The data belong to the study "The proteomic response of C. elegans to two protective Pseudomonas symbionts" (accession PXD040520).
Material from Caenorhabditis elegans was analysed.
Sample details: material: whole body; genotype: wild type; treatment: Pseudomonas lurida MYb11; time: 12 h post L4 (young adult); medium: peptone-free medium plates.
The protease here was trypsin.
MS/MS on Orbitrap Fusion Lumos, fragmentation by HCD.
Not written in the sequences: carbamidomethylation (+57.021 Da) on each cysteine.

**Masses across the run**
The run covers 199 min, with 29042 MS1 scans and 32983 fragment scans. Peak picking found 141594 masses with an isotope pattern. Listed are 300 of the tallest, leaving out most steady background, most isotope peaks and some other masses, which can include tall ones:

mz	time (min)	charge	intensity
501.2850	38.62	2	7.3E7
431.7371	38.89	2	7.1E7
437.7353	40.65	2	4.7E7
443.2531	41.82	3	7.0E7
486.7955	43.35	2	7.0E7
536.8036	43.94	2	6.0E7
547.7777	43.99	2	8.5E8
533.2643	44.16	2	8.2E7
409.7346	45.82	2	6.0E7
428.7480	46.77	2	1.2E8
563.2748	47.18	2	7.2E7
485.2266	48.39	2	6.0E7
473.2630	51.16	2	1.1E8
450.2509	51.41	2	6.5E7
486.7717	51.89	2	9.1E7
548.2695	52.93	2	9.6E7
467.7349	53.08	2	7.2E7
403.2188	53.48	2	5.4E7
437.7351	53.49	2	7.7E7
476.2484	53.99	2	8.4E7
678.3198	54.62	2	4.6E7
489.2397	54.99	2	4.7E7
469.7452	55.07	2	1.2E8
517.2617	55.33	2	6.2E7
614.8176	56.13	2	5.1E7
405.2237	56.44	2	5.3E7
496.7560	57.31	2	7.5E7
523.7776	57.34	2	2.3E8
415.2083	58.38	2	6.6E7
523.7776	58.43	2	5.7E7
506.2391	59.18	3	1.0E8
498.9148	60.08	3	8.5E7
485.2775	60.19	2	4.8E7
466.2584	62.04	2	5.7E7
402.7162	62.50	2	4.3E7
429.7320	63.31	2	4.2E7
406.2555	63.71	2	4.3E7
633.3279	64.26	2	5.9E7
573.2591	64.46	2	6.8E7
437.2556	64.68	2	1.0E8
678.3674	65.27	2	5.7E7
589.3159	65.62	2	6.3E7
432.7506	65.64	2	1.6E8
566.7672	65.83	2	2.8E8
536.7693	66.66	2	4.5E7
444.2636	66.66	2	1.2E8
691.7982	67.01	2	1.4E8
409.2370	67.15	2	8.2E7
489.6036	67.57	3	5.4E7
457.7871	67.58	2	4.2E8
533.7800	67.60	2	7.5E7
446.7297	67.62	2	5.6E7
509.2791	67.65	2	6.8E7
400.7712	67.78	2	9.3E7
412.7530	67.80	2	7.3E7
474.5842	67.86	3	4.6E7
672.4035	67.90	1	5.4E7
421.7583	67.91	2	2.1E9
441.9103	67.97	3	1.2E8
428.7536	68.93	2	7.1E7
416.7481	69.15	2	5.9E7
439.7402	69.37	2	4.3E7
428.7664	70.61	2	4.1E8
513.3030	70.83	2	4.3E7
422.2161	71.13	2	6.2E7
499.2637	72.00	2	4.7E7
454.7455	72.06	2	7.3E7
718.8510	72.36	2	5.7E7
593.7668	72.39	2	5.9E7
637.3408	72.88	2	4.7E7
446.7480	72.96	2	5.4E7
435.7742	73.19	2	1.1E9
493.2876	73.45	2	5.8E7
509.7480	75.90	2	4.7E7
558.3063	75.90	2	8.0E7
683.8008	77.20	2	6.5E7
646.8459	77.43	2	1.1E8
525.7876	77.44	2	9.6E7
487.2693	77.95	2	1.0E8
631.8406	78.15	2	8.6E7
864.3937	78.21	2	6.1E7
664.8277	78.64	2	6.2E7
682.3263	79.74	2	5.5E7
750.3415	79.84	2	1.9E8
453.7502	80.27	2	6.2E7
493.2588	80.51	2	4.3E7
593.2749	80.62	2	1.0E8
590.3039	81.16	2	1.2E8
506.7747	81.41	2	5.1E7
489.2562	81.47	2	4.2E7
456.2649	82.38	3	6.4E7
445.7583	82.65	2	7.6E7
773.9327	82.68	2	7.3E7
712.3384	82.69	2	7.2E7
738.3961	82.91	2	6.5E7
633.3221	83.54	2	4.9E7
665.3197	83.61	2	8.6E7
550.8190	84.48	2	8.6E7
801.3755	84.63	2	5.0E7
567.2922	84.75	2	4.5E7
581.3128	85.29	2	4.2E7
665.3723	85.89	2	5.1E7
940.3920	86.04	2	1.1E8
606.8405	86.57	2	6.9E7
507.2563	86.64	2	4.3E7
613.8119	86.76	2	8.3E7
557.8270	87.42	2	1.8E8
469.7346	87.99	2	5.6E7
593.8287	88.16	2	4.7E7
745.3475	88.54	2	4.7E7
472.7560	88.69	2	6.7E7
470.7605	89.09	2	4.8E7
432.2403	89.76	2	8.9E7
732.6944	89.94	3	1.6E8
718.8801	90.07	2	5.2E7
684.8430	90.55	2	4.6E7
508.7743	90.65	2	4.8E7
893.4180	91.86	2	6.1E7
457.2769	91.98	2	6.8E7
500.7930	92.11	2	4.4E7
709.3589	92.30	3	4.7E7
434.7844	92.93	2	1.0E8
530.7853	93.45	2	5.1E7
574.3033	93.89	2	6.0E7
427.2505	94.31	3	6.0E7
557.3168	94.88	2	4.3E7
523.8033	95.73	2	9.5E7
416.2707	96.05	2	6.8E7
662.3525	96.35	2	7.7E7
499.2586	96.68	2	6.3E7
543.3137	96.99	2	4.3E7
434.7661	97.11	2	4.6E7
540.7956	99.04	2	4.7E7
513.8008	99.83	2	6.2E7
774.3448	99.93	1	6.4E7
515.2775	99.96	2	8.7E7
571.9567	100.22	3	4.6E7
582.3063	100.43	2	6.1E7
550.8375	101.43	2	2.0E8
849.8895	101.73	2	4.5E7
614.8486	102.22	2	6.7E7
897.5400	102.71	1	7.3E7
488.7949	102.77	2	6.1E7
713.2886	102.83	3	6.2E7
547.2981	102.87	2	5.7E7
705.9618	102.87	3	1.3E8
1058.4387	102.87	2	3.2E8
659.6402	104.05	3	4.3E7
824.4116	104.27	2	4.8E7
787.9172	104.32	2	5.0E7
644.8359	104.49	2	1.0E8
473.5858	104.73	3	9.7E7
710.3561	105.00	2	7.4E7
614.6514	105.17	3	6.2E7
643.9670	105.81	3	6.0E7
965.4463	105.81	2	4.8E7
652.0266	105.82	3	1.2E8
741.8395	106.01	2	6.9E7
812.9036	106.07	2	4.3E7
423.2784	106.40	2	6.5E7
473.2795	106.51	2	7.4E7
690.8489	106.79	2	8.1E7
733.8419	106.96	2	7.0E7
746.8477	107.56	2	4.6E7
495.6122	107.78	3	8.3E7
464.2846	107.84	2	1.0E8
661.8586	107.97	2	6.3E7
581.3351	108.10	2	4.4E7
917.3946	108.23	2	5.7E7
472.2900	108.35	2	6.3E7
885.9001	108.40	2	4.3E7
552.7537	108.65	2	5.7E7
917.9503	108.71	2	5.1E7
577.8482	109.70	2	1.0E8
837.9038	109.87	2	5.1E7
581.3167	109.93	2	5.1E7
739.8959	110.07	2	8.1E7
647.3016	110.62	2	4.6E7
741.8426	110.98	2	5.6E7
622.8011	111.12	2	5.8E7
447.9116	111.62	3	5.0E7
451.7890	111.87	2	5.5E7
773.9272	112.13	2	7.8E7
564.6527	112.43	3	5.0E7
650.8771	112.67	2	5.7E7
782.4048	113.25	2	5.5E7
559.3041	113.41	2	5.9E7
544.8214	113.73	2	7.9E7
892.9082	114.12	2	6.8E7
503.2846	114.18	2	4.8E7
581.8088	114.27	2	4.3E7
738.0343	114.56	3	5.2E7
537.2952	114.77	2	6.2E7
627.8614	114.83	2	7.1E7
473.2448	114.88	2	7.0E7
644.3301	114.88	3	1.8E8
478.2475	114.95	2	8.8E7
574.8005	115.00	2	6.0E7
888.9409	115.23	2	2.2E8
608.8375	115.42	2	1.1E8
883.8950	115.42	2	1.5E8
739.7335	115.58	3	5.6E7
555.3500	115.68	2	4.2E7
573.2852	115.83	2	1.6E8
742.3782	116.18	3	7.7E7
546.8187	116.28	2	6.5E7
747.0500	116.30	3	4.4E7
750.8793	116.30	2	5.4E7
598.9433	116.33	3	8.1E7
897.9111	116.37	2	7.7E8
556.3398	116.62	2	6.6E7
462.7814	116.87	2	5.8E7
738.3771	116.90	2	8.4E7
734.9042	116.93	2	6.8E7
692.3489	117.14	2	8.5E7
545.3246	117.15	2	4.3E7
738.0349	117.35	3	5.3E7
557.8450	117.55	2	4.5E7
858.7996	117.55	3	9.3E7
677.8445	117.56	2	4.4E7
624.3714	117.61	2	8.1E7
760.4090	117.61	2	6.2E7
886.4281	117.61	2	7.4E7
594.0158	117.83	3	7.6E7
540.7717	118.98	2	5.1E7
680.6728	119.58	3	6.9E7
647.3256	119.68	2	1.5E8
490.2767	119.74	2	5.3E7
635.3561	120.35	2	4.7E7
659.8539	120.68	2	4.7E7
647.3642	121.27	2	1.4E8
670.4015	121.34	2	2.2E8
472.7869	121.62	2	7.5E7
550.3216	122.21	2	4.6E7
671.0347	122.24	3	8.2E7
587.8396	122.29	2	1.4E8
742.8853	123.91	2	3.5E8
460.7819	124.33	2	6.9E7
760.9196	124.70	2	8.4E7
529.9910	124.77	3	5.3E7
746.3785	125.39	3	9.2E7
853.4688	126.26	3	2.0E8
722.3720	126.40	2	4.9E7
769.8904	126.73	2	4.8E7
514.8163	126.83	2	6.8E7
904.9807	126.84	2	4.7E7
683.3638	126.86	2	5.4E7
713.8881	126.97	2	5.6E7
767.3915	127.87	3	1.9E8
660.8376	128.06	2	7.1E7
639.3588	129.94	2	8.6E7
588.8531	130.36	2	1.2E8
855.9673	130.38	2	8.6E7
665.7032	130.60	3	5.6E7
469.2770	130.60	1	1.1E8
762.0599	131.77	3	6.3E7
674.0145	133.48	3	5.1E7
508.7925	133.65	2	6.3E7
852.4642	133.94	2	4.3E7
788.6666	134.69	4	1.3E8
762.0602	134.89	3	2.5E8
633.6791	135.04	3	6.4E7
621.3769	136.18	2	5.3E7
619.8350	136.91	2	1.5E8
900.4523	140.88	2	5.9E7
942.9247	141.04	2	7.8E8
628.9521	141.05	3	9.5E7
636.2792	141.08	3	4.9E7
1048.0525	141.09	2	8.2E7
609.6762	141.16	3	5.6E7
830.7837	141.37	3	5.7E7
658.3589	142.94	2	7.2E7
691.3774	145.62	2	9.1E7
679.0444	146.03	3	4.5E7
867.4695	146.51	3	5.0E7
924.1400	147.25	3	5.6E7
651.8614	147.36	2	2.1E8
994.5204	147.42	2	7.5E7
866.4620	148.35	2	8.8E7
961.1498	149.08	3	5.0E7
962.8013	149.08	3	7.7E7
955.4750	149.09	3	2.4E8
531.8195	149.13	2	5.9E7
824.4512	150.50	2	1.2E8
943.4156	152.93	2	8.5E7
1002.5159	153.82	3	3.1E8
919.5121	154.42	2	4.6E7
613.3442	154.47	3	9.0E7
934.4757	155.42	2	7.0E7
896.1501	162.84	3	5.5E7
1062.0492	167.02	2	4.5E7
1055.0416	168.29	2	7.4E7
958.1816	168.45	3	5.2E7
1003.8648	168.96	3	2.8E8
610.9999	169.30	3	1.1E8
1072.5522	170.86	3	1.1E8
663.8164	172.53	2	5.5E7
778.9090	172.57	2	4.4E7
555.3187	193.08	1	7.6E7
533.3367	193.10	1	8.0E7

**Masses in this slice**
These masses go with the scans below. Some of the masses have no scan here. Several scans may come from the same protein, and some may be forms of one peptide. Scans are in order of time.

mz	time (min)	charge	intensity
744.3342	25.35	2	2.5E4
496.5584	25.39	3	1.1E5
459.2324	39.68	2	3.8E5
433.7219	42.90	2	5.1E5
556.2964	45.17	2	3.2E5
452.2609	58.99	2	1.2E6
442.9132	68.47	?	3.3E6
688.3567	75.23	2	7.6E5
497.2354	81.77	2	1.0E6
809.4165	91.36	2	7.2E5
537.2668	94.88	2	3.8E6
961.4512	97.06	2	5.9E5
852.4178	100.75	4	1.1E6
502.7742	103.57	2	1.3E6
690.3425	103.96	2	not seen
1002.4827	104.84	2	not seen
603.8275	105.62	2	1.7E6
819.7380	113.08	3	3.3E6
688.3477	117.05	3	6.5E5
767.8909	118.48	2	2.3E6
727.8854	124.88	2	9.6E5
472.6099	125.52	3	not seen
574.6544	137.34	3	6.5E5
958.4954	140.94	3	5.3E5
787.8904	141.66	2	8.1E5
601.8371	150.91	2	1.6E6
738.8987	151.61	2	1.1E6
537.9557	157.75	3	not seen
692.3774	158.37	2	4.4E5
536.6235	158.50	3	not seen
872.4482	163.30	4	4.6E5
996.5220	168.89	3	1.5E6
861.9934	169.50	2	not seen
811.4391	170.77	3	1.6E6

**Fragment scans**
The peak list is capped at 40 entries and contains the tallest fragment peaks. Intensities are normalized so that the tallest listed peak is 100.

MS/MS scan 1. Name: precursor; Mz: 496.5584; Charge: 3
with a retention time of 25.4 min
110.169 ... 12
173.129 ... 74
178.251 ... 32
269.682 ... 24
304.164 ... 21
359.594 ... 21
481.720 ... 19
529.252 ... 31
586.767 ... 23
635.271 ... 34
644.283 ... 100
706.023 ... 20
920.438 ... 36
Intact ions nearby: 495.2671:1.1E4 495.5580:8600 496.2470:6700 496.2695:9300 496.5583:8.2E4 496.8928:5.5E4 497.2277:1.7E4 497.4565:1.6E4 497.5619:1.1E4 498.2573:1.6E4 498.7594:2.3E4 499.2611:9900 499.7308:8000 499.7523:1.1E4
Proposed sequence: SLDDHEKETEER
Estimated probability: 0.90
Lower-ranked matches: n/a
Peak identities: {"173.129": "a2", "304.164": "y2", "529.252": "y8++", "586.767": "y9++", "635.271": "y10-H2O++", "644.283": "y10++", "920.438": "y7"}

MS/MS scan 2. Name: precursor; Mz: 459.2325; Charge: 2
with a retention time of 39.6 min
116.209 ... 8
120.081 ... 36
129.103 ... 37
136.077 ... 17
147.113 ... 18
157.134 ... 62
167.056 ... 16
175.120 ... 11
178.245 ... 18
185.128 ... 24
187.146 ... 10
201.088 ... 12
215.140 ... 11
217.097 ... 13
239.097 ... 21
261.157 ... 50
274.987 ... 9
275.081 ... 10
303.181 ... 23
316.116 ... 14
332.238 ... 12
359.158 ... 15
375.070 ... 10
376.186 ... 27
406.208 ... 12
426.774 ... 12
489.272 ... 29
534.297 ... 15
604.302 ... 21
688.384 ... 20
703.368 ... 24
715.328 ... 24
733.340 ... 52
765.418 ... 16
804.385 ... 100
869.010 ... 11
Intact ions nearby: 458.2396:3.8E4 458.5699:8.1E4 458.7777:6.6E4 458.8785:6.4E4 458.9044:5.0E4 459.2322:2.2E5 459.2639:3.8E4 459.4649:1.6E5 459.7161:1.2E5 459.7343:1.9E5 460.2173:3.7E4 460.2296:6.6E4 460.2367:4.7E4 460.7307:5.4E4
Proposed sequence: IAEDLDNK
Estimated probability: 0.99
Lower-ranked matches: n/a
Peak identities: {"129.103": "y1-H2O", "147.113": "y1", "157.134": "a2", "185.128": "b2", "201.088": "internal AE", "261.157": "y2", "316.116": "internal AED", "359.158": "y3-NH3", "376.186": "y3", "489.272": "y4", "604.302": "y5", "715.328": "y6-H2O", "733.340": "y6", "804.385": "y7"}

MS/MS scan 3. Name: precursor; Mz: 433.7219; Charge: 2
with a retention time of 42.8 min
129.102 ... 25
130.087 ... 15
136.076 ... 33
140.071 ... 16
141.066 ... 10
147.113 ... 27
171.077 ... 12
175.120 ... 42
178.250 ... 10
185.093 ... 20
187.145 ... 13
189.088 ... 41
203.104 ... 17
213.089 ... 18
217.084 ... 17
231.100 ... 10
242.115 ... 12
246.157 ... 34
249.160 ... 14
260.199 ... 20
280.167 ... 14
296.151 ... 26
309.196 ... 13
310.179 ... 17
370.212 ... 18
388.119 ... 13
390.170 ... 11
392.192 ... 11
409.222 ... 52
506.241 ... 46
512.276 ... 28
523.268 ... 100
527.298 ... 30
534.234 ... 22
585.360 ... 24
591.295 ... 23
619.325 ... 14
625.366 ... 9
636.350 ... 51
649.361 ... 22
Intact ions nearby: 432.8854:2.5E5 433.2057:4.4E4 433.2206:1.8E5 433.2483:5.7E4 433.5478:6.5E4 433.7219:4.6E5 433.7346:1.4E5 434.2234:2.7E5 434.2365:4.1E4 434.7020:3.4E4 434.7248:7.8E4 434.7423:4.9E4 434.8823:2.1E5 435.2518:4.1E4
Proposed sequence: ETLNYAR
Estimated probability: 0.99
Lower-ranked matches: n/a
Peak identities: {"136.076": "Y immonium", "175.120": "y1", "203.104": "a2", "213.089": "b2-H2O", "231.100": "b2", "246.157": "y2", "392.192": "y3-NH3", "409.222": "y3", "506.241": "y4-NH3", "523.268": "y4", "619.325": "y5-NH3", "636.350": "y5"}

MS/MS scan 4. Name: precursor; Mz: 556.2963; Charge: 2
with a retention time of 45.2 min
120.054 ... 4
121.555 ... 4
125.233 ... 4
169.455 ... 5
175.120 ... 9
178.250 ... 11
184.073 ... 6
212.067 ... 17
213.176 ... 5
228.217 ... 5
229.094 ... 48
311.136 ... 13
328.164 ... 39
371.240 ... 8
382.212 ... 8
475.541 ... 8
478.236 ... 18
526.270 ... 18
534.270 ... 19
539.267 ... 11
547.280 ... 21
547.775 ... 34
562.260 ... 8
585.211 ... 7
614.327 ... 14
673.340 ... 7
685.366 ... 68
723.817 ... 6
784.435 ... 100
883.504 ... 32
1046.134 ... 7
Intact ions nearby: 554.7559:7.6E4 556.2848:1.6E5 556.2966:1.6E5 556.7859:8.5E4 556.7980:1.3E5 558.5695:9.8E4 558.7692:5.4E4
Proposed sequence: NNVVANEPVR
Estimated probability: 0.99
Lower-ranked matches: n/a
Peak identities: {"175.120": "y1", "212.067": "b2-NH3", "229.094": "b2", "311.136": "b3-NH3", "328.164": "b3", "371.240": "y3", "614.327": "y5", "685.366": "y6", "784.435": "y7", "883.504": "y8"}

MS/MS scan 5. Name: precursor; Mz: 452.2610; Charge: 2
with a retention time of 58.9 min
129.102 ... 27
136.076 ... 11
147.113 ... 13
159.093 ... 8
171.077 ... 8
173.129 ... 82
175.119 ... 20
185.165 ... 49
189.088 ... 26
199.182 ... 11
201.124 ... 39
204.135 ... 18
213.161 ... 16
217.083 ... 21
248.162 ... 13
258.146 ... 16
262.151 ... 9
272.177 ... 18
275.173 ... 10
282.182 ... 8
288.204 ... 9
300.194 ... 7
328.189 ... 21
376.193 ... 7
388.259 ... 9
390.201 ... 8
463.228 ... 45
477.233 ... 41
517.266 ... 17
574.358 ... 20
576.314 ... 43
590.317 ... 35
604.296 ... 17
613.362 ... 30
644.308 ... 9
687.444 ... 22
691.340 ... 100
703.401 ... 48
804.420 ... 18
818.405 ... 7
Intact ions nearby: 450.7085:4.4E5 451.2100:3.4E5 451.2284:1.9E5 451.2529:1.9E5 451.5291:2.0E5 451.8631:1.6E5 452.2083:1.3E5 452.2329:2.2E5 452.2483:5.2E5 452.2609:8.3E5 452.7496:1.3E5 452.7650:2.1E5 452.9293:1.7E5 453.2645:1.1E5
Proposed sequence: SIIISGEGK
Estimated probability: 0.95
Lower-ranked matches: n/a
Peak identities: {"129.102": "y1-H2O", "147.113": "y1", "173.129": "a2", "201.124": "b2", "204.135": "y2", "258.146": "internal ISG", "390.201": "y4", "477.233": "y5", "590.317": "y6", "703.401": "y7"}
Further peaks fit a co-eluting peptide: VLDISSGGR [z=2] - y1 175.119, b2 213.161, b3 328.189, y4 376.193, y5 463.228, y6 576.314, y7 691.340, y8 804.420

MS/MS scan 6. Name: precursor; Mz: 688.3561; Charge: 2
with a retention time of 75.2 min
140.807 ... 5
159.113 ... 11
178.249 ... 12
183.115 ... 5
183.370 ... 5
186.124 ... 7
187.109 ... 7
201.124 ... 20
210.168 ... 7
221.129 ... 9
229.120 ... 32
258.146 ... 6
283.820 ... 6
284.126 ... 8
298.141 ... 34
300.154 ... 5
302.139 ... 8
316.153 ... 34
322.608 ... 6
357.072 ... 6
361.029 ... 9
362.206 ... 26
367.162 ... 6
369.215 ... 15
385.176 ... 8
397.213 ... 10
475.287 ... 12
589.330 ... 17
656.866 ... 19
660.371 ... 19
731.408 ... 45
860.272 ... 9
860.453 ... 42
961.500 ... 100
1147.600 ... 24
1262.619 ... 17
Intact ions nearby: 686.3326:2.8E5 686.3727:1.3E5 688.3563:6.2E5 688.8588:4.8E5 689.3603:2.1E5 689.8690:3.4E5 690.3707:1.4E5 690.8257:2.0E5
Proposed sequence: IDSVTEAANLSQK
Estimated probability: 0.99
Lower-ranked matches: n/a
Peak identities: {"159.113": "internal SV-CO", "187.109": "internal SV", "201.124": "a2", "229.120": "b2", "258.146": "y2-NH3", "298.141": "b3-H2O", "316.153": "b3", "362.206": "y3", "397.213": "b4-H2O", "475.287": "y4", "589.330": "y5", "660.371": "y6", "731.408": "y7", "860.453": "y8", "961.500": "y9", "1147.600": "y11", "1262.619": "y12"}

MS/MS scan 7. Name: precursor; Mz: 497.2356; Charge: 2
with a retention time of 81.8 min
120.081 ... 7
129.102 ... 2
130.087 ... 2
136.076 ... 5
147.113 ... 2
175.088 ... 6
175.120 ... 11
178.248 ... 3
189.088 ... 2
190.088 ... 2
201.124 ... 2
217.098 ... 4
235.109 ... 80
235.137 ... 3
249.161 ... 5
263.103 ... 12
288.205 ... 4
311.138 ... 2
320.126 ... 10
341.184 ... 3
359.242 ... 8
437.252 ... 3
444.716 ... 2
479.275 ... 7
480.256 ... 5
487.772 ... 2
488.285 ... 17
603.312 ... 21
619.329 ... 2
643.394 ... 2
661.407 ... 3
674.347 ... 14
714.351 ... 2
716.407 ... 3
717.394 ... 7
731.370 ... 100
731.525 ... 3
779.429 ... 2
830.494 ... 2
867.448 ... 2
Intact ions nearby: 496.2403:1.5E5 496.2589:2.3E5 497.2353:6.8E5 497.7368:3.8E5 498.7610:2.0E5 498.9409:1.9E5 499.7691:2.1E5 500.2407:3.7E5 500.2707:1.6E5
Proposed sequence: DFGADEALR
Estimated probability: 0.99
Lower-ranked matches: n/a
Peak identities: {"120.081": "F immonium", "175.120": "y1", "235.109": "a2", "263.103": "b2", "288.205": "y2", "320.126": "b3", "359.242": "y3", "488.285": "y4", "603.312": "y5", "674.347": "y6", "714.351": "y7-NH3", "731.370": "y7"}

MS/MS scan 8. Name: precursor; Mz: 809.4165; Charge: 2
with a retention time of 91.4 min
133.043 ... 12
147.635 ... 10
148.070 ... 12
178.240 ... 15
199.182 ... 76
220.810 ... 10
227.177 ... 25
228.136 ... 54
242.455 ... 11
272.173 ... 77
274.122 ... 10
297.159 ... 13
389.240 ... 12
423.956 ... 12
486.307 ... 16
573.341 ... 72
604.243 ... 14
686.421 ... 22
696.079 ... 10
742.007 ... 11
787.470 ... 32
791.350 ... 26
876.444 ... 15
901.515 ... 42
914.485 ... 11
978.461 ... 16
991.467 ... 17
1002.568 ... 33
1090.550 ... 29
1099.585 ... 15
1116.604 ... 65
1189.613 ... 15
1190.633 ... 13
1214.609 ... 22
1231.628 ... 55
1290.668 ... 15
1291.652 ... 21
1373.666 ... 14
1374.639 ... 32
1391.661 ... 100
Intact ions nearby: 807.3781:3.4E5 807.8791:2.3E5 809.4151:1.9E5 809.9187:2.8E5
Proposed sequence: IICDNTNTISTIPR
Estimated probability: 0.99
Lower-ranked matches: n/a
Peak identities: {"133.043": "C(cam) immonium", "199.182": "a2", "227.177": "b2", "272.173": "y2", "274.122": "internal IC", "486.307": "y4", "573.341": "y5", "686.421": "y6", "787.470": "y7", "901.515": "y8", "1002.568": "y9", "1099.585": "y10-NH3", "1116.604": "y10", "1214.609": "y11-NH3", "1231.628": "y11", "1373.666": "y12-H2O", "1374.639": "y12-NH3", "1391.661": "y12"}
Further peaks fit a co-eluting peptide: LNVTVVDSNQSALEK [z=2] - b2 228.136, y3 389.240, y8 876.444, y10 1090.550, y11 1189.613, y12 1290.668

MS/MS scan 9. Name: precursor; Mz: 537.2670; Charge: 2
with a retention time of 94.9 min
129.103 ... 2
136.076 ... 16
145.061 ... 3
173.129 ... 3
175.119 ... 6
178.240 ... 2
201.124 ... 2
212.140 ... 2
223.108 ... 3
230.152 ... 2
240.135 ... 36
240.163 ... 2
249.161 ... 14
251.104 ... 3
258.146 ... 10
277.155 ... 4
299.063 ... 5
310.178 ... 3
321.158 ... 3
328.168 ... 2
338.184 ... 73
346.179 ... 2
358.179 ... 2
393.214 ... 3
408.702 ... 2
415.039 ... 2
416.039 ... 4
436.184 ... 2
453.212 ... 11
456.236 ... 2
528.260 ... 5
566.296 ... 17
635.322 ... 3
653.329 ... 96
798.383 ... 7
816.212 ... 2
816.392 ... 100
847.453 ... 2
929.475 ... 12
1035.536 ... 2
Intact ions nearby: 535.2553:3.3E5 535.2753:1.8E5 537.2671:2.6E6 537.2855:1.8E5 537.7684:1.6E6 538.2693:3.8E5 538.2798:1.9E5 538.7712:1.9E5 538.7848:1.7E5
Proposed sequence: GSLYSLDYR
Estimated probability: 0.99
Lower-ranked matches: n/a
Peak identities: {"136.076": "Y immonium", "145.061": "b2", "173.129": "internal SL-CO", "175.119": "y1", "201.124": "internal SL", "223.108": "internal YS-CO", "230.152": "a3", "240.135": "b3-H2O", "249.161": "internal LY-CO", "251.104": "internal YS", "258.146": "b3", "277.155": "internal LY", "321.158": "y2-NH3", "338.184": "y2", "408.702": "y6++", "436.184": "y3-NH3", "453.212": "y3", "456.236": "y7-H2O++", "528.260": "parent-H2O++", "566.296": "y4", "635.322": "y5-H2O", "653.329": "y5", "798.383": "y6-H2O", "816.392": "y6", "929.475": "y7"}

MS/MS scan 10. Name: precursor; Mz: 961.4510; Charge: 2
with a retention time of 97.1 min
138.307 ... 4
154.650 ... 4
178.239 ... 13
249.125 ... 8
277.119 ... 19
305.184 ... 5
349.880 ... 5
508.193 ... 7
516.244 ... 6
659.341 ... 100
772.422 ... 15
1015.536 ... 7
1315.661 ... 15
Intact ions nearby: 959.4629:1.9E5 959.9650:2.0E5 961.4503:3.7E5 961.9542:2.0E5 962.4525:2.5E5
Proposed sequence: FEACVGQDGSVIPAGETGK
Estimated probability: 0.90
Lower-ranked matches: n/a
Peak identities: {"249.125": "a2", "277.119": "b2", "305.184": "y3", "508.193": "b4", "659.341": "y7", "772.422": "y8", "1015.536": "y11", "1315.661": "y14"}

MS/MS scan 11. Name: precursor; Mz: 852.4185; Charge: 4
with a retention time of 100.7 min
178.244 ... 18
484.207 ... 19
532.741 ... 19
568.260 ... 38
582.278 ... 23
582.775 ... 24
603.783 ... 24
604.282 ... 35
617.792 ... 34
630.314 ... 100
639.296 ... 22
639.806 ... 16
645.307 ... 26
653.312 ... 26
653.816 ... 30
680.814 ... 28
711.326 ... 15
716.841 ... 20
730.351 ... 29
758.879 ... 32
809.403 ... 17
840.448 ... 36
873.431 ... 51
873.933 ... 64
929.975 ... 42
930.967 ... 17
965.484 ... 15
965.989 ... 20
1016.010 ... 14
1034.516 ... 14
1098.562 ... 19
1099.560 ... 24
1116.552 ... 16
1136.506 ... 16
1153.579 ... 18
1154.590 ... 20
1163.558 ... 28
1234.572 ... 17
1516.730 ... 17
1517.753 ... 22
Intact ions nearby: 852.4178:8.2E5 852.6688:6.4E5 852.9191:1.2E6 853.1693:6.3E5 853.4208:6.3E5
Proposed sequence: VPEAVHQGTDEAAATAIGATPEHGANAPLPGDVDK
Estimated probability: 0.90
Lower-ranked matches: n/a
Peak identities: {"484.207": "internal PGDVD", "582.278": "b11++", "582.775": "b11++ iso1", "617.792": "b12++", "630.314": "y6", "653.312": "b13++", "653.816": "b13++ iso1", "730.351": "b15-H2O++", "758.879": "y15++", "809.403": "y16++", "840.448": "y8", "873.431": "y18++", "873.933": "y18++ iso1", "929.975": "y19++", "965.484": "y20++", "965.989": "y20++ iso1", "1016.010": "y21++", "1153.579": "y12", "1154.590": "y12 iso1", "1163.558": "b11", "1234.572": "b12", "1516.730": "y15"}

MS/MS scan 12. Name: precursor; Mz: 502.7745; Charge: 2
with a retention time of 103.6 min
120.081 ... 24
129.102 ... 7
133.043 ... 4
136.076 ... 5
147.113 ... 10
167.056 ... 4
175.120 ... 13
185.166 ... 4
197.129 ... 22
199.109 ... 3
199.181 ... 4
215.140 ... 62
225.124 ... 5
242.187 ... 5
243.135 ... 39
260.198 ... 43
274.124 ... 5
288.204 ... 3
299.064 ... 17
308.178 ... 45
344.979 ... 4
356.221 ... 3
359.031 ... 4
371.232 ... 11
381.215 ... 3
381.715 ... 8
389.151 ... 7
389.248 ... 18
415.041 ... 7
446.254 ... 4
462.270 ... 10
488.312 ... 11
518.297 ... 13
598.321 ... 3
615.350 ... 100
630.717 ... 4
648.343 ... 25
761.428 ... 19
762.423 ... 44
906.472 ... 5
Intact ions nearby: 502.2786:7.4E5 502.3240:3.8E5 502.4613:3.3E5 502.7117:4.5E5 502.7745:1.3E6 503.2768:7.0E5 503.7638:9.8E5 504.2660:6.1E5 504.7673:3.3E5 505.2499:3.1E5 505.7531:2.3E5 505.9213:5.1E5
Proposed sequence: ELFPETIR
Estimated probability: 0.99
Lower-ranked matches: n/a
Peak identities: {"120.081": "F immonium", "175.120": "y1", "215.140": "a2", "225.124": "b2-H2O", "243.135": "b2", "288.204": "y2", "308.178": "y5++", "381.715": "y6++", "389.248": "y3", "518.297": "y4", "598.321": "y5-NH3", "615.350": "y5", "762.423": "y6"}
Further peaks fit a co-eluting peptide: EILCVELK [z=2] - y1 147.113, y2 260.198, b3 356.221, y4 488.312, y5 648.343, y6 761.428

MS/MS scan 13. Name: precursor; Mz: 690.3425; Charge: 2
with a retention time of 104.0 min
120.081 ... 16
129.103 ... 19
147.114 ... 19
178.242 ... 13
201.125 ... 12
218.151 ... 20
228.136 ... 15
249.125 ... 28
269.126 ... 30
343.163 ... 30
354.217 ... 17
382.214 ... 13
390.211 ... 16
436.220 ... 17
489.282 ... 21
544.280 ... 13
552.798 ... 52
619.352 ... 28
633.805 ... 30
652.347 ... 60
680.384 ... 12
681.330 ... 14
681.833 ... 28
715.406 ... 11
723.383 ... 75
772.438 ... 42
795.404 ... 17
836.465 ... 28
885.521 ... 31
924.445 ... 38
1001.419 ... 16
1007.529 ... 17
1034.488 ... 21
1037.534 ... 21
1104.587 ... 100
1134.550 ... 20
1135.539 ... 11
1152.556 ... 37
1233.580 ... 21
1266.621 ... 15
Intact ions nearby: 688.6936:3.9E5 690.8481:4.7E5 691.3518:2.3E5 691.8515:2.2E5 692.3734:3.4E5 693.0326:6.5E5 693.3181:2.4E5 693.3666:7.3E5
Proposed sequence: no reliable match
Several fragments fit a peptide of similar m/z: FEPGNLAYVTGGR [z=2] - y4 390.211, y7 723.383, y8 836.465, y10 1007.529, y11 1104.587

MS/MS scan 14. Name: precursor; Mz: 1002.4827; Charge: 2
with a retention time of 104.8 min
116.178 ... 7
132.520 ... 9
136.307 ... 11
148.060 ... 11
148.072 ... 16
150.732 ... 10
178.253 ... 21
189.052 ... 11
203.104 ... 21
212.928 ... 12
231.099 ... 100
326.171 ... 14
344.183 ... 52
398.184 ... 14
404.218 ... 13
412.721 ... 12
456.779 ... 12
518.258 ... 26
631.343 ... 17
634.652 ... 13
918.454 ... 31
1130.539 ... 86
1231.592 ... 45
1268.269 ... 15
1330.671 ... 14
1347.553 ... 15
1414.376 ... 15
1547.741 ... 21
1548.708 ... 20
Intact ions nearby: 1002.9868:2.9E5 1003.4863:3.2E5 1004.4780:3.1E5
Proposed sequence: TEIIGCVTPDGTEINAGEK
Estimated probability: 0.99
Lower-ranked matches: n/a
Peak identities: {"203.104": "a2", "231.099": "b2", "326.171": "b3-H2O", "344.183": "b3", "404.218": "y4", "518.258": "y5", "631.343": "y6", "918.454": "y9", "1130.539": "y11", "1231.592": "y12", "1330.671": "y13"}

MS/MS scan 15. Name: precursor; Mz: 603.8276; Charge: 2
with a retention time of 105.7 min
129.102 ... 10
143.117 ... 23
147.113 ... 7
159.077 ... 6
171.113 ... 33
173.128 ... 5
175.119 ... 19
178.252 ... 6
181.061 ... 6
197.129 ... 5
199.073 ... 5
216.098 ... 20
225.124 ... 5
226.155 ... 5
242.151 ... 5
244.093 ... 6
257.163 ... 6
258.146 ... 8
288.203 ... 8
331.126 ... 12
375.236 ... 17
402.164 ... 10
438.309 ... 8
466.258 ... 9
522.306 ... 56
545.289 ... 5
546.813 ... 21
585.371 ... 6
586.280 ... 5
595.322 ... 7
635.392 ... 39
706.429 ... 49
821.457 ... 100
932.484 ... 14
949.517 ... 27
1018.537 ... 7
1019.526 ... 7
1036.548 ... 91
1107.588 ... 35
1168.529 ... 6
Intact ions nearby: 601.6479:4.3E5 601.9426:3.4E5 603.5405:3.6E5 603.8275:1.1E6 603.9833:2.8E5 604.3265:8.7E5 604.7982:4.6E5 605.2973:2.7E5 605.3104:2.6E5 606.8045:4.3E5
Proposed sequence: VASQDAIFSIR
Estimated probability: 0.99
Lower-ranked matches: n/a
Peak identities: {"143.117": "a2", "159.077": "internal AS", "171.113": "b2", "175.119": "y1", "216.098": "internal SQ", "244.093": "internal QD", "258.146": "b3", "288.203": "y2", "331.126": "internal SQD", "375.236": "y3", "402.164": "internal ASQD", "466.258": "y8-H2O++", "522.306": "y4", "545.289": "y10-H2O++", "595.322": "parent-NH3++", "635.392": "y5", "706.429": "y6", "821.457": "y7", "932.484": "y8-NH3", "949.517": "y8", "1018.537": "y9-H2O", "1019.526": "y9-NH3", "1036.548": "y9", "1107.588": "y10"}

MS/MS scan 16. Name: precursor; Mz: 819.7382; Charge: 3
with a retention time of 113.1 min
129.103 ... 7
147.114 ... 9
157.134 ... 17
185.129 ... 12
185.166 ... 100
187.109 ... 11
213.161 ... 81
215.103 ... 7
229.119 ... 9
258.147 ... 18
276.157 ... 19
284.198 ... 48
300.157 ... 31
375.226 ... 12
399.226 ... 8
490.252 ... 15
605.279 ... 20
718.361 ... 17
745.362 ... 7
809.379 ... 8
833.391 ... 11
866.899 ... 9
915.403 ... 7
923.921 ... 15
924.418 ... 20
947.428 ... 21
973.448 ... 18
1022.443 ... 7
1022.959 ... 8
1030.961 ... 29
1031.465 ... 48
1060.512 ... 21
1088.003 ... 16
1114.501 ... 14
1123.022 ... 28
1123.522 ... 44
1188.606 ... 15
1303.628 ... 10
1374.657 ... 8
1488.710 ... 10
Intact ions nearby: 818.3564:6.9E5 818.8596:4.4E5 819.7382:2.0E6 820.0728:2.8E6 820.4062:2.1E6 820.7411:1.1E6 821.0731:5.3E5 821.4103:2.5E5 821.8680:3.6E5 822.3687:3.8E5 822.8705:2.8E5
Proposed sequence: LVAIDVNDENADKLNDIDDVEK
Estimated probability: 0.99
Lower-ranked matches: n/a
Peak identities: {"129.103": "y1-H2O", "147.114": "y1", "157.134": "internal AI-CO", "185.129": "internal AI", "185.166": "a2", "187.109": "internal DV-CO", "213.161": "b2", "215.103": "internal DV", "229.119": "internal ID", "258.147": "y2-H2O", "276.157": "y2", "284.198": "b3", "300.157": "internal AID", "375.226": "y3", "399.226": "internal VAID", "490.252": "y4", "605.279": "y5", "718.361": "y6", "809.379": "y14++", "833.391": "y7", "866.899": "y15++", "915.403": "y16-NH3++", "923.921": "y16++", "924.418": "y16++ iso1", "947.428": "y8", "973.448": "y17++", "1022.443": "y18-NH3++", "1030.961": "y18++", "1031.465": "y18++ iso1", "1060.512": "y9", "1114.501": "y20-NH3++", "1123.022": "y20++", "1123.522": "y20++ iso1", "1188.606": "y10", "1303.628": "y11", "1374.657": "y12", "1488.710": "y13"}

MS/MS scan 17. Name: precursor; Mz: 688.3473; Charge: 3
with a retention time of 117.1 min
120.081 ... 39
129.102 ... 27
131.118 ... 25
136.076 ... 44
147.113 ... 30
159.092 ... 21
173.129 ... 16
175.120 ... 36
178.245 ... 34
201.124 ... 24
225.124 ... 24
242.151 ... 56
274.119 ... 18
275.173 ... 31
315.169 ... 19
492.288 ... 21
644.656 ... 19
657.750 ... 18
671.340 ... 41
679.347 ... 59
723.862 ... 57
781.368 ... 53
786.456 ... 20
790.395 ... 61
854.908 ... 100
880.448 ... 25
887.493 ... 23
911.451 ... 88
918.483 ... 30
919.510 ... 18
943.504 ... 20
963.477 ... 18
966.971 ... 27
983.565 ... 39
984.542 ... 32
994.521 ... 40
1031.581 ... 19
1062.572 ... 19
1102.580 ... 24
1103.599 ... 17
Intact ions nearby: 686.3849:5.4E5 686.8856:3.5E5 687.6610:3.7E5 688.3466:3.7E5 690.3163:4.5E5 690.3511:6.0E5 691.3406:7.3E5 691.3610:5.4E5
Proposed sequence: IQLFDGDDQLKGELTDGAK
Estimated probability: 0.99
Lower-ranked matches: n/a
Peak identities: {"120.081": "F immonium", "129.102": "y1-H2O", "147.113": "y1", "201.124": "y2-NH3", "225.124": "b2-NH3", "242.151": "b2", "275.173": "y3", "315.169": "internal KGE", "723.862": "y14++", "781.368": "y15++", "790.395": "y8", "854.908": "y16++", "911.451": "y17++", "918.483": "y9", "966.971": "y18-NH3++", "1031.581": "y10"}

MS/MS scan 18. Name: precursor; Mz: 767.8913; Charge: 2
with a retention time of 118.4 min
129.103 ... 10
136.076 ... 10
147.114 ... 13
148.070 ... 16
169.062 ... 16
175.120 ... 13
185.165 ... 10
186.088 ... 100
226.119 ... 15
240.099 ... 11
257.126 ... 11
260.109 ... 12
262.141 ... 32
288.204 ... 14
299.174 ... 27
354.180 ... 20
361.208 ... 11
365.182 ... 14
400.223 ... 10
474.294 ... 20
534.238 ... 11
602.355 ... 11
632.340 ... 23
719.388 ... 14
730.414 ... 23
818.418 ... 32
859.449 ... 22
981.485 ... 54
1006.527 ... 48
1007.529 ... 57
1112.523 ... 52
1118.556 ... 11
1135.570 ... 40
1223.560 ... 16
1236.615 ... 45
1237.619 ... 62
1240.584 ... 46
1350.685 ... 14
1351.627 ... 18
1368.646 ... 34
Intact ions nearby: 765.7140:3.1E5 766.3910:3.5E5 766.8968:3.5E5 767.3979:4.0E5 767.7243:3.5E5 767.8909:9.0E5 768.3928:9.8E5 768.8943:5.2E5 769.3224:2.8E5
Proposed sequence: ANLTEFEQQLVDK
Estimated probability: 0.99
Lower-ranked matches: n/a
Peak identities: {"129.103": "y1-H2O", "147.114": "y1", "169.062": "b2-NH3", "186.088": "b2", "257.126": "internal QQ", "262.141": "y2", "299.174": "b3", "361.208": "y3", "400.223": "b4", "474.294": "y4", "602.355": "y5", "730.414": "y6", "859.449": "y7", "1006.527": "y8", "1007.529": "y8 iso1", "1135.570": "y9", "1236.615": "y10", "1237.619": "y10 iso1"}

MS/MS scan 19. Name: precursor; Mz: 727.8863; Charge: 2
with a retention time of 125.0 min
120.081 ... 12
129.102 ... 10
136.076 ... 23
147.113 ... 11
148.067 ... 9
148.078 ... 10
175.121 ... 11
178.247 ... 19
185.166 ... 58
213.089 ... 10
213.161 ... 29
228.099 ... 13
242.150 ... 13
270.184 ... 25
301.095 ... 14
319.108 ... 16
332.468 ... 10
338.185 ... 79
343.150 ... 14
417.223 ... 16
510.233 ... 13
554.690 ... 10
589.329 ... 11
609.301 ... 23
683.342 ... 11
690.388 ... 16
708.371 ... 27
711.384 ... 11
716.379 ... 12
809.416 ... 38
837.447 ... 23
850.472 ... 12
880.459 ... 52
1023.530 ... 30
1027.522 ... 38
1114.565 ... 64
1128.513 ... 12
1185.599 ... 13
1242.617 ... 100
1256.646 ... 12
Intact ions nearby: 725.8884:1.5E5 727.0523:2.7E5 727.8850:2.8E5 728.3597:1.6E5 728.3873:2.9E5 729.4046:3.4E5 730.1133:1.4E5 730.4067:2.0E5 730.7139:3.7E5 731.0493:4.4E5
Proposed sequence: VLGASFATVVGDYR
Estimated probability: 0.99
Lower-ranked matches: n/a
Peak identities: {"120.081": "F immonium", "136.076": "Y immonium", "175.121": "y1", "185.166": "a2", "213.161": "b2", "242.150": "internal LGA", "270.184": "b3", "338.185": "y2", "510.233": "y4", "609.301": "y5", "708.371": "y6", "809.416": "y7", "880.459": "y8", "1027.522": "y9", "1114.565": "y10", "1185.599": "y11", "1242.617": "y12"}

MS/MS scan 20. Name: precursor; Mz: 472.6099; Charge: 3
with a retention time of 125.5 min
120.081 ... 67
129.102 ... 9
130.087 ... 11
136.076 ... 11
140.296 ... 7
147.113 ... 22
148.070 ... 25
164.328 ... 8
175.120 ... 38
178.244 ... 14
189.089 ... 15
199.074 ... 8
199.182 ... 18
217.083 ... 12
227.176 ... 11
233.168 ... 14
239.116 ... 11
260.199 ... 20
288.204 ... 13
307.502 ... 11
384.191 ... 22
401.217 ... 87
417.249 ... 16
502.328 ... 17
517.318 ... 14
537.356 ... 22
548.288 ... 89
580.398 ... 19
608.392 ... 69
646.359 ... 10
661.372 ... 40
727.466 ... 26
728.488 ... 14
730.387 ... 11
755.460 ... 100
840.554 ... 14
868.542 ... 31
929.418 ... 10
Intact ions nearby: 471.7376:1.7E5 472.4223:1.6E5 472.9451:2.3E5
Proposed sequence: LRPVAAFLFPER
Estimated probability: 0.99
Lower-ranked matches: n/a
Peak identities: {"120.081": "F immonium", "175.120": "y1", "384.191": "y3-NH3", "401.217": "y3", "537.356": "b5", "548.288": "y4", "580.398": "a6", "608.392": "b6", "661.372": "y5", "727.466": "a7", "755.460": "b7", "840.554": "a8", "868.542": "b8"}

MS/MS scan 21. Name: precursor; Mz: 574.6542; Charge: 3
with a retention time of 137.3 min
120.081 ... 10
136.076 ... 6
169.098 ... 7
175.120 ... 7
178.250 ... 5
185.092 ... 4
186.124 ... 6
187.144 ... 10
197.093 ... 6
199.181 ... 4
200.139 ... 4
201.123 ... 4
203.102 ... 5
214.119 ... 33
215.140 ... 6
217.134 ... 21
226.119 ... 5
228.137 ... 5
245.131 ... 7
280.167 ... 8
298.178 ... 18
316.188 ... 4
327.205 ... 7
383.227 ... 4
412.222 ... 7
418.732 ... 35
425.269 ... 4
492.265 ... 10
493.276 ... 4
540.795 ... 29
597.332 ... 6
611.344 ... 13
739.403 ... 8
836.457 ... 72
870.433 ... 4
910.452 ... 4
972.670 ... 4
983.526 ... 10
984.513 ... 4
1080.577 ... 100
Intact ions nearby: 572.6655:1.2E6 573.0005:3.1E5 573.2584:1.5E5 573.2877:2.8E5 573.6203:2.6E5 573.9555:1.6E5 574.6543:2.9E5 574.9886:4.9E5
Proposed sequence: VNLTTIPFPQWHIR
Estimated probability: 0.99
Lower-ranked matches: n/a
Peak identities: {"120.081": "F immonium", "175.120": "y1", "185.092": "internal TT-H2O", "186.124": "a2", "187.144": "internal LT-CO", "197.093": "b2-NH3", "200.139": "internal NL-CO", "203.102": "internal TT", "214.119": "b2", "215.140": "internal LT", "217.134": "internal PF-CO", "226.119": "internal PQ", "228.137": "internal NL", "245.131": "internal PF", "298.178": "internal LTT-H2O", "316.188": "internal LTT", "327.205": "b3", "418.732": "y6++", "425.269": "y3", "492.265": "y7++", "540.795": "y8++", "597.332": "y9++", "611.344": "y4", "739.403": "y5", "836.457": "y6", "983.526": "y7", "1080.577": "y8"}

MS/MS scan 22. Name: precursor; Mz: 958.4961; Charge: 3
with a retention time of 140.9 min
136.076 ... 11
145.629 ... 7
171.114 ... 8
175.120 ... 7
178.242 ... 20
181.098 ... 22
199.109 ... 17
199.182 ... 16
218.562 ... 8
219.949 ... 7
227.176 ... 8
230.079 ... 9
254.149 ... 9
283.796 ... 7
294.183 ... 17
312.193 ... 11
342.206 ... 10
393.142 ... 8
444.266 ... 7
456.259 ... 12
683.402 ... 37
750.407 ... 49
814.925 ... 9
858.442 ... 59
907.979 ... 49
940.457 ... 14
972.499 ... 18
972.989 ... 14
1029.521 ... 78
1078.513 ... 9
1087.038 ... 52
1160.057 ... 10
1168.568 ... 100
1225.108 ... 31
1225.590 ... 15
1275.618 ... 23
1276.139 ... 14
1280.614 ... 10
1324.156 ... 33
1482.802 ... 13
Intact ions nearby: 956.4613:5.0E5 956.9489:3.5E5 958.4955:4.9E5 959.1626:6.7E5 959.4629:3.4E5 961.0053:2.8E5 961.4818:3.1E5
Proposed sequence: LLPTIYDNEVSEPVGSLFTDARPSPR
Estimated probability: 0.99
Lower-ranked matches: n/a
Peak identities: {"136.076": "Y immonium", "171.114": "internal PT-CO", "175.120": "y1", "181.098": "internal PT-H2O", "199.109": "internal PT", "199.182": "a2", "227.176": "b2", "230.079": "internal DN", "254.149": "internal PVG", "294.183": "internal LPT-H2O", "312.193": "internal LPT", "342.206": "y6++", "393.142": "internal YDN", "456.259": "y4", "683.402": "y6", "750.407": "y14++", "814.925": "y15++", "858.442": "y16++", "907.979": "y17++", "972.499": "y18++", "1029.521": "y19++", "1078.513": "y20-NH3++", "1087.038": "y20++", "1160.057": "y21-NH3++", "1168.568": "y21++", "1225.108": "y22++", "1275.618": "y23++", "1324.156": "y24++"}

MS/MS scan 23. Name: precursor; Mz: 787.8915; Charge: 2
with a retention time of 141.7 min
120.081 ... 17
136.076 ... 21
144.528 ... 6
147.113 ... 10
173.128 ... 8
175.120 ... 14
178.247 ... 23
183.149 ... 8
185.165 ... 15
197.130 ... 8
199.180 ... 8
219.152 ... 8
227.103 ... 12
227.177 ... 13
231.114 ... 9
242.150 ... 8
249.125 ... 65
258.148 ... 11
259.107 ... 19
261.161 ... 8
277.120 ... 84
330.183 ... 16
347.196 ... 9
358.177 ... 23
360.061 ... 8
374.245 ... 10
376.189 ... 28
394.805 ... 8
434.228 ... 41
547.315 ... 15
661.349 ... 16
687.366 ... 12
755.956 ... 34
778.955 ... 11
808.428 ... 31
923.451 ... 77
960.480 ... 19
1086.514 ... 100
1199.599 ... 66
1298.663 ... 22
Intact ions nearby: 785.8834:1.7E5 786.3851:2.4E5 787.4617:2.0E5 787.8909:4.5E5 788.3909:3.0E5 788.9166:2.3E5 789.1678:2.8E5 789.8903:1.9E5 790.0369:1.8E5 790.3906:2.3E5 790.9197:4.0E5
Proposed sequence: EFVLYDFNISAEK
Estimated probability: 0.99
Lower-ranked matches: n/a
Peak identities: {"120.081": "F immonium", "136.076": "Y immonium", "147.113": "y1", "249.125": "a2", "258.148": "y2-H2O", "259.107": "b2-H2O", "277.120": "b2", "347.196": "y3", "358.177": "b3-H2O", "376.189": "b3", "434.228": "y4", "547.315": "y5", "661.349": "y6", "808.428": "y7", "923.451": "y8", "1086.514": "y9", "1199.599": "y10", "1298.663": "y11"}

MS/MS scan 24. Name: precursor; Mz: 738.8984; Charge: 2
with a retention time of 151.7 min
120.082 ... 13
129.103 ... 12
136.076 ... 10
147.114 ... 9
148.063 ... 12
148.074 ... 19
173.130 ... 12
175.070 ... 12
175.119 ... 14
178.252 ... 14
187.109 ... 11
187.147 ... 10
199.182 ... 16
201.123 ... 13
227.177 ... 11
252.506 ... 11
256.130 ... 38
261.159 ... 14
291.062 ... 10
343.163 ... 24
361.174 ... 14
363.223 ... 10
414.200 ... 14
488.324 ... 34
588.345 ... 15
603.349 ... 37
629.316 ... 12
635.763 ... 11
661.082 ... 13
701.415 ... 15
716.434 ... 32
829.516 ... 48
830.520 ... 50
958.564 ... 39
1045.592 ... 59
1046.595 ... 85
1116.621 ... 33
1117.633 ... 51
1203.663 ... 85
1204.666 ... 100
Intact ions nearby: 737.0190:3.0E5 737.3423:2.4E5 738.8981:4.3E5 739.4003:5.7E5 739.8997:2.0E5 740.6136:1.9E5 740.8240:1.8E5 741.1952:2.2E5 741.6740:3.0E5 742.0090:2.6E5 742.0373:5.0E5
Proposed sequence: SSVSASELLDSLLR
Estimated probability: 0.99
Lower-ranked matches: n/a
Peak identities: {"173.130": "internal SL-CO", "175.070": "b2", "175.119": "y1", "187.109": "internal SV", "199.182": "internal LL-CO", "201.123": "internal SL", "227.177": "internal LL", "256.130": "b3-H2O", "343.163": "b4-H2O", "361.174": "b4", "414.200": "b5-H2O", "488.324": "y4", "603.349": "y5", "716.434": "y6", "829.516": "y7", "830.520": "y7 iso1", "958.564": "y8", "1045.592": "y9", "1116.621": "y10", "1203.663": "y11", "1204.666": "y11 iso1"}

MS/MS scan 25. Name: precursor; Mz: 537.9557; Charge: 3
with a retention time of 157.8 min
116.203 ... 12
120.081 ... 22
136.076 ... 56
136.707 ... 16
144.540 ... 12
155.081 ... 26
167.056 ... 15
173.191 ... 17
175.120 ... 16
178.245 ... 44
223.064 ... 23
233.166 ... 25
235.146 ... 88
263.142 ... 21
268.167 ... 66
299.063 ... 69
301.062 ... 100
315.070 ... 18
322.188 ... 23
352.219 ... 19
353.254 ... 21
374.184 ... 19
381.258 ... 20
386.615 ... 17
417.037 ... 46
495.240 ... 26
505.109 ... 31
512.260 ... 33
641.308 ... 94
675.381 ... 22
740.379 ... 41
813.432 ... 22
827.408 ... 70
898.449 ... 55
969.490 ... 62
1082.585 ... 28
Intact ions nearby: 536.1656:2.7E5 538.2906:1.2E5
Proposed sequence: VYPGLLAASVEW(+3.99)FR
Estimated probability: 0.90
Lower-ranked matches: n/a
Peak identities: {"120.081": "F immonium", "136.076": "Y immonium", "155.081": "internal PG", "175.120": "y1", "235.146": "a2", "263.142": "b2", "268.167": "internal PGL", "322.188": "y2", "495.240": "y3-NH3", "512.260": "y3", "641.308": "y4", "740.379": "y5", "827.408": "y6", "898.449": "y7", "969.490": "y8", "1082.585": "b11-H2O"}

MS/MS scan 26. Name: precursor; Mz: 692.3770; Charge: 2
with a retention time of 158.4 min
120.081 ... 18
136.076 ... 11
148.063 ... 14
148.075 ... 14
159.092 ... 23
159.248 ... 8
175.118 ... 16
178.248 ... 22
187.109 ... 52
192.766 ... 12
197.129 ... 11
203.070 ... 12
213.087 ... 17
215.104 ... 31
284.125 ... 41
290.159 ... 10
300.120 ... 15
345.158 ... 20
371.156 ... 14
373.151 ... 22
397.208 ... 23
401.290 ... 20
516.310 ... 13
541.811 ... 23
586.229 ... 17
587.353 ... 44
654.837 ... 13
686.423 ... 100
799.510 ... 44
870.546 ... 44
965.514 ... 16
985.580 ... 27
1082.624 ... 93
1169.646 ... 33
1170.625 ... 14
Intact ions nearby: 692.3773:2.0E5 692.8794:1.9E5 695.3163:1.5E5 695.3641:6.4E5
Proposed sequence: DVSPDAIVADILR
Estimated probability: 0.99
Lower-ranked matches: n/a
Peak identities: {"175.118": "y1", "187.109": "a2", "213.087": "internal PD", "215.104": "b2", "284.125": "b3-H2O", "300.120": "internal SPD", "371.156": "internal SPDA", "397.208": "internal PDAI", "401.290": "y3", "516.310": "y4", "541.811": "y10++", "587.353": "y5", "686.423": "y6", "799.510": "y7", "870.546": "y8", "985.580": "y9", "1082.624": "y10", "1169.646": "y11"}

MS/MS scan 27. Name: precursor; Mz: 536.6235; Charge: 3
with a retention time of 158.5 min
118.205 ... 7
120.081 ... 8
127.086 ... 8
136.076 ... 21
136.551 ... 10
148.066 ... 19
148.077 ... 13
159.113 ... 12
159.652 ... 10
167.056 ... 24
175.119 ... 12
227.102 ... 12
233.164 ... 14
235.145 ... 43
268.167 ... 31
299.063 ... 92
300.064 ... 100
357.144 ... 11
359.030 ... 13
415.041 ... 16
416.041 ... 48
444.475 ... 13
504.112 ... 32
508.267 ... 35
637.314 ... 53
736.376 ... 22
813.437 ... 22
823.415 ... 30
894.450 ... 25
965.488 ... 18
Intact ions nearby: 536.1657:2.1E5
Relative to scan 25, the neutral mass is about 4.00 Da lighter. The peaks in common include that scan's y1. Shifted by that mass: that scan's y3 to 508.267, y4 to 637.314, y5 to 736.376, y6 to 823.415, y7 to 894.450.
Proposed sequence: VYPGLLAASVEWFR
Estimated probability: 0.99
Lower-ranked matches: n/a
Peak identities: {"120.081": "F immonium", "136.076": "Y immonium", "175.119": "y1", "235.145": "a2", "268.167": "internal PGL", "508.267": "y3", "637.314": "y4", "736.376": "y5", "823.415": "y6", "894.450": "y7", "965.488": "y8"}

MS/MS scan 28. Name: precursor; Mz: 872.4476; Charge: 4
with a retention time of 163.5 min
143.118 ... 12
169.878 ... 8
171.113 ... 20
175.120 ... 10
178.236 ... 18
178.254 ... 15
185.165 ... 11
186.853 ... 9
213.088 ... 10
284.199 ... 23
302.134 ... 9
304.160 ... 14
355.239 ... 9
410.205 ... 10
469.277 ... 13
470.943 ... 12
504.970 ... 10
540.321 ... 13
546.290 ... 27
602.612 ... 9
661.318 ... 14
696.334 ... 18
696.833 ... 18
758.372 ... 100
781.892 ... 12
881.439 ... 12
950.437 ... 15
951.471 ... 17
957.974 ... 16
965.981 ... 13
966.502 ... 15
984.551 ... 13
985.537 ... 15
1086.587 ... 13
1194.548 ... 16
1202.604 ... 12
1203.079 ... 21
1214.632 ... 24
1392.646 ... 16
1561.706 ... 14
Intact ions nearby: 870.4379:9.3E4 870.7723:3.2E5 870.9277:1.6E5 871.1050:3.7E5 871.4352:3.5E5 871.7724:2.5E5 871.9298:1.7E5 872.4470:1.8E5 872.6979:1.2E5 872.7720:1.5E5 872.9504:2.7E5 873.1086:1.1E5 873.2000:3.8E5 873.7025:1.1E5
Proposed sequence: AVIANAPSSDAHVQQLEQAVATAETLIPDLEER
Estimated probability: 0.90
Lower-ranked matches: n/a
Peak identities: {"143.118": "a2", "171.113": "b2", "175.120": "y1", "213.088": "internal PD", "284.199": "b3", "302.134": "internal TAE", "304.160": "y2", "355.239": "b4", "469.277": "b5", "540.321": "b6", "546.290": "y4", "661.318": "y5", "758.372": "y6", "965.981": "b19++", "984.551": "y8", "1214.632": "y10"}

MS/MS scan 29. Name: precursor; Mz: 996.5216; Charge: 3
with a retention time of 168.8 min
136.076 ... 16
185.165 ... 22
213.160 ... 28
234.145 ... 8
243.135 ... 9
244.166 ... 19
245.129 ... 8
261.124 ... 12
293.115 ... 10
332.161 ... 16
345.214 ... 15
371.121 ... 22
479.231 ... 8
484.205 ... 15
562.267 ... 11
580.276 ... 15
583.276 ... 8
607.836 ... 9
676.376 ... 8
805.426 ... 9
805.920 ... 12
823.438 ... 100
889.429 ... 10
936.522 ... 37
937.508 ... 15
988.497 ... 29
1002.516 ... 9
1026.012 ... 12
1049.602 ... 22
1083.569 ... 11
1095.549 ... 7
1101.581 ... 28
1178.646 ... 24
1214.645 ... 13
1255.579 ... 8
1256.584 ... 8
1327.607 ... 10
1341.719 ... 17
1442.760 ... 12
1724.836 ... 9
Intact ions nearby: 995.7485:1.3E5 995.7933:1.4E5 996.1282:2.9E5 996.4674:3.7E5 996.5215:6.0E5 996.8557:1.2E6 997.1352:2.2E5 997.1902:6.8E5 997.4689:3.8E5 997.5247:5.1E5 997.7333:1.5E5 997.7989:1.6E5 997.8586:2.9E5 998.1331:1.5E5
Proposed sequence: VILGSSTSDQIIETTTYELLPYAFTPK
Estimated probability: 0.90
Lower-ranked matches: n/a
Peak identities: {"136.076": "Y immonium", "185.165": "a2", "213.160": "b2", "243.135": "internal IE", "244.166": "y2", "261.124": "internal PY", "293.115": "internal YE", "332.161": "internal PYA", "345.214": "y3", "479.231": "internal PYAF", "580.276": "internal PYAFT", "805.426": "y7-H2O", "823.438": "y7", "936.522": "y8", "988.497": "b10", "1049.602": "y9", "1083.569": "b11-H2O", "1101.581": "b11", "1178.646": "y10", "1341.719": "y11", "1442.760": "y12"}

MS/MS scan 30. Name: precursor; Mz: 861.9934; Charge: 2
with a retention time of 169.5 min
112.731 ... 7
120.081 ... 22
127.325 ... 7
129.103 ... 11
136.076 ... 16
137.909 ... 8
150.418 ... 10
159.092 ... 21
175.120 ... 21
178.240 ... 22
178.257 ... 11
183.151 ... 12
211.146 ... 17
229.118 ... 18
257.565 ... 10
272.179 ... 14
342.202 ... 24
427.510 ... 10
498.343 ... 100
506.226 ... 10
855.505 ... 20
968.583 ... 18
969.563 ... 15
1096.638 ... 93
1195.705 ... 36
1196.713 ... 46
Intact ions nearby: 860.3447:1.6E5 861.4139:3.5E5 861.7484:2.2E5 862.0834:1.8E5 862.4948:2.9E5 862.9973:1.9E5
Proposed sequence: IDLWVGALLEDPIIR
Estimated probability: 0.99
Lower-ranked matches: n/a
Peak identities: {"159.092": "W immonium", "175.120": "y1", "183.151": "internal PI-CO", "211.146": "internal PI", "229.118": "b2", "342.202": "b3", "498.343": "y4", "855.505": "y7", "968.583": "y8", "1096.638": "y10", "1195.705": "y11", "1196.713": "y11 iso1"}

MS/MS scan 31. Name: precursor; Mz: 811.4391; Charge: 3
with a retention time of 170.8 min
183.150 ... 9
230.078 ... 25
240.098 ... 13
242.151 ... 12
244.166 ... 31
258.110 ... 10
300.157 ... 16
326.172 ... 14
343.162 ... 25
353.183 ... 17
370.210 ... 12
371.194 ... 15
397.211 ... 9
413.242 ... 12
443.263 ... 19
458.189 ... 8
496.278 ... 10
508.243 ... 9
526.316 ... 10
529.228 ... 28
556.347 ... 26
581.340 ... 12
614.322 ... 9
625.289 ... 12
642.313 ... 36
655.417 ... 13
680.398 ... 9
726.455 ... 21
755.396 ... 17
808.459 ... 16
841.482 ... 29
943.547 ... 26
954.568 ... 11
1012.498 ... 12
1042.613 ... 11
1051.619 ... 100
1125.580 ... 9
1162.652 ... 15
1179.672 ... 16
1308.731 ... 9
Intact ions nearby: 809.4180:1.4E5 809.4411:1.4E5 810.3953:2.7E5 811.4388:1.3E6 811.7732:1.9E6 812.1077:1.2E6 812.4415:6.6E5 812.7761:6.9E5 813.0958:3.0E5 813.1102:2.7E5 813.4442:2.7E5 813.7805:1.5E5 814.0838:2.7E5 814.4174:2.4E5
Proposed sequence: NDIDALIEQLQQPLDAVLAQPK
Estimated probability: 0.99
Lower-ranked matches: n/a
Peak identities: {"230.078": "b2", "240.098": "internal EQ-H2O", "242.151": "internal QL", "244.166": "y2", "258.110": "internal EQ", "300.157": "internal IDA", "326.172": "internal PLD", "343.162": "b3", "353.183": "internal IEQ-H2O", "370.210": "internal QLQ", "371.194": "internal IEQ", "397.211": "internal PLDA", "413.242": "internal IDAL", "443.263": "y4", "458.189": "b4", "496.278": "internal PLDAV", "526.316": "y10++", "529.228": "b5", "556.347": "y5", "581.340": "y11-H2O++", "625.289": "b6-NH3", "642.313": "b6", "655.417": "y6", "726.455": "y7", "755.396": "b7", "841.482": "y8", "943.547": "y17-H2O++", "954.568": "y9", "1012.498": "b9", "1051.619": "y10", "1125.580": "b10", "1162.652": "y11-NH3", "1179.672": "y11"}

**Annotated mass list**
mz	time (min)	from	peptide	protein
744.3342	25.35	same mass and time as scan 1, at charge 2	SLDDHEKETEER	cdd-1
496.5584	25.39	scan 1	SLDDHEKETEER	cdd-1
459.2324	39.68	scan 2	IAEDLDNK	anc-1
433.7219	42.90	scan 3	ETLNYAR	Delta(3,5)-Delta(2,4)-dienoyl-CoA isomerase, mitochondrial (Q9TYL2)
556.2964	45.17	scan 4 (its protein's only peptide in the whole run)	NNVVANEPVR	Apple domain-containing protein (Q20877) (rests on one peptide)
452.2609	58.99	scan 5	SIIISGEGK	Delta(3,5)-Delta(2,4)-dienoyl-CoA isomerase, mitochondrial (Q9TYL2)
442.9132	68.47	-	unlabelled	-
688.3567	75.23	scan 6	IDSVTEAANLSQK	B3/B4 tRNA-binding domain-containing protein (Q9N3F2)
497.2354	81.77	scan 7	DFGADEALR	Delta(3,5)-Delta(2,4)-dienoyl-CoA isomerase, mitochondrial (Q9TYL2)
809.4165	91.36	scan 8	IICDNTNTISTIPR	skpo-3
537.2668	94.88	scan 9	GSLYSLDYR	pyp-1
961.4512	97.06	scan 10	FEACVGQDGSVIPAGETGK	ZC412.3
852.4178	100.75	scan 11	VPEAVHQGTDEAAATAIGATPEHGANAPLPGDVDK	pyp-1
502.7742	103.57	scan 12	ELFPETIR	prmt-9
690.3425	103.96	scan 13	unlabelled	-
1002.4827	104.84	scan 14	TEIIGCVTPDGTEINAGEK	ZC412.3
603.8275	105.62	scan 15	VASQDAIFSIR	Delta(3,5)-Delta(2,4)-dienoyl-CoA isomerase, mitochondrial (Q9TYL2)
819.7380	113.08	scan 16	LVAIDVNDENADKLNDIDDVEK	pyp-1
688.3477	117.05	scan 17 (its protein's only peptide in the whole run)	IQLFDGDDQLKGELTDGAK	tbcb-1 (rests on one peptide)
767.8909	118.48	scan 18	ANLTEFEQQLVDK	cdd-1
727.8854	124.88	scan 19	VLGASFATVVGDYR	skpo-3
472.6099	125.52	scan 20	LRPVAAFLFPER	prmt-9
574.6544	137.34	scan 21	VNLTTIPFPQWHIR	prmt-9
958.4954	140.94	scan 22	LLPTIYDNEVSEPVGSLFTDARPSPR	skpo-3
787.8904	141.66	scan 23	EFVLYDFNISAEK	prmt-9
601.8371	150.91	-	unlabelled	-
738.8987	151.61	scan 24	SSVSASELLDSLLR	B3/B4 tRNA-binding domain-containing protein (Q9N3F2)
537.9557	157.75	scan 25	VYPGLLAASVEW(+3.99)FR	pyp-1
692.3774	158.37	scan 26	DVSPDAIVADILR	anc-1
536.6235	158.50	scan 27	VYPGLLAASVEWFR	pyp-1
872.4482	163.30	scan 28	AVIANAPSSDAHVQQLEQAVATAETLIPDLEER	anc-1
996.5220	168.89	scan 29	VILGSSTSDQIIETTTYELLPYAFTPK	cdd-1
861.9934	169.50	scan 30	IDLWVGALLEDPIIR	skpo-3
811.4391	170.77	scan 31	NDIDALIEQLQQPLDAVLAQPK	anc-1

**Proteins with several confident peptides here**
- Scans 1, 18 and 29: 3 peptides of Cytidine deaminase (cdd-1, Q22922). These scans cover residues 6-18 and 110-148 of its 158 residues.
- Scans 2, 26, 28 and 31: 4 peptides of Nuclear anchorage protein 1 (anc-1, Q9N4M4). These scans cover residues 1207-1219, 3600-3632, 3644-3665 and 3809-3816 of its 8545 residues.
- Scans 3, 5, 7 and 15: 4 peptides of Delta(3,5)-Delta(2,4)-dienoyl-CoA isomerase, mitochondrial (CELE_Y25C1A.13, Q9TYL2). These scans cover residues 73-81, 158-168, 203-211 and 249-255 of its 297 residues.
- Scans 6 and 24: 2 peptides of B3/B4 tRNA-binding domain-containing protein (CELE_Y54E10A.6, Q9N3F2). These scans cover residues 26-38 and 371-384 of its 507 residues.
- Scans 8, 19, 22 and 30: 4 peptides of peroxidase (skpo-3, H2KZ53). These scans cover residues 490-515, 735-748, 900-914 and 962-975 of its 1000 residues.
- Scans 9, 11, 16, 25 and 27: 4 peptides of Inorganic pyrophosphatase 1 (pyp-1, Q18680). These scans cover residues 152-160, 299-334 and 387-421 of its 427 residues.
- Scans 10 and 14: 2 peptides of Uncharacterized protein ZC412.3 (ZC412.3, Q23307). These scans cover residues 53-71 and 128-146 of its 250 residues.
- Scans 12, 20, 21 and 23: 4 peptides of PRotein arginine MethylTransferase (prmt-9, O02325). These scans cover residues 78-85, 131-144, 592-604 and 643-654 of its 680 residues.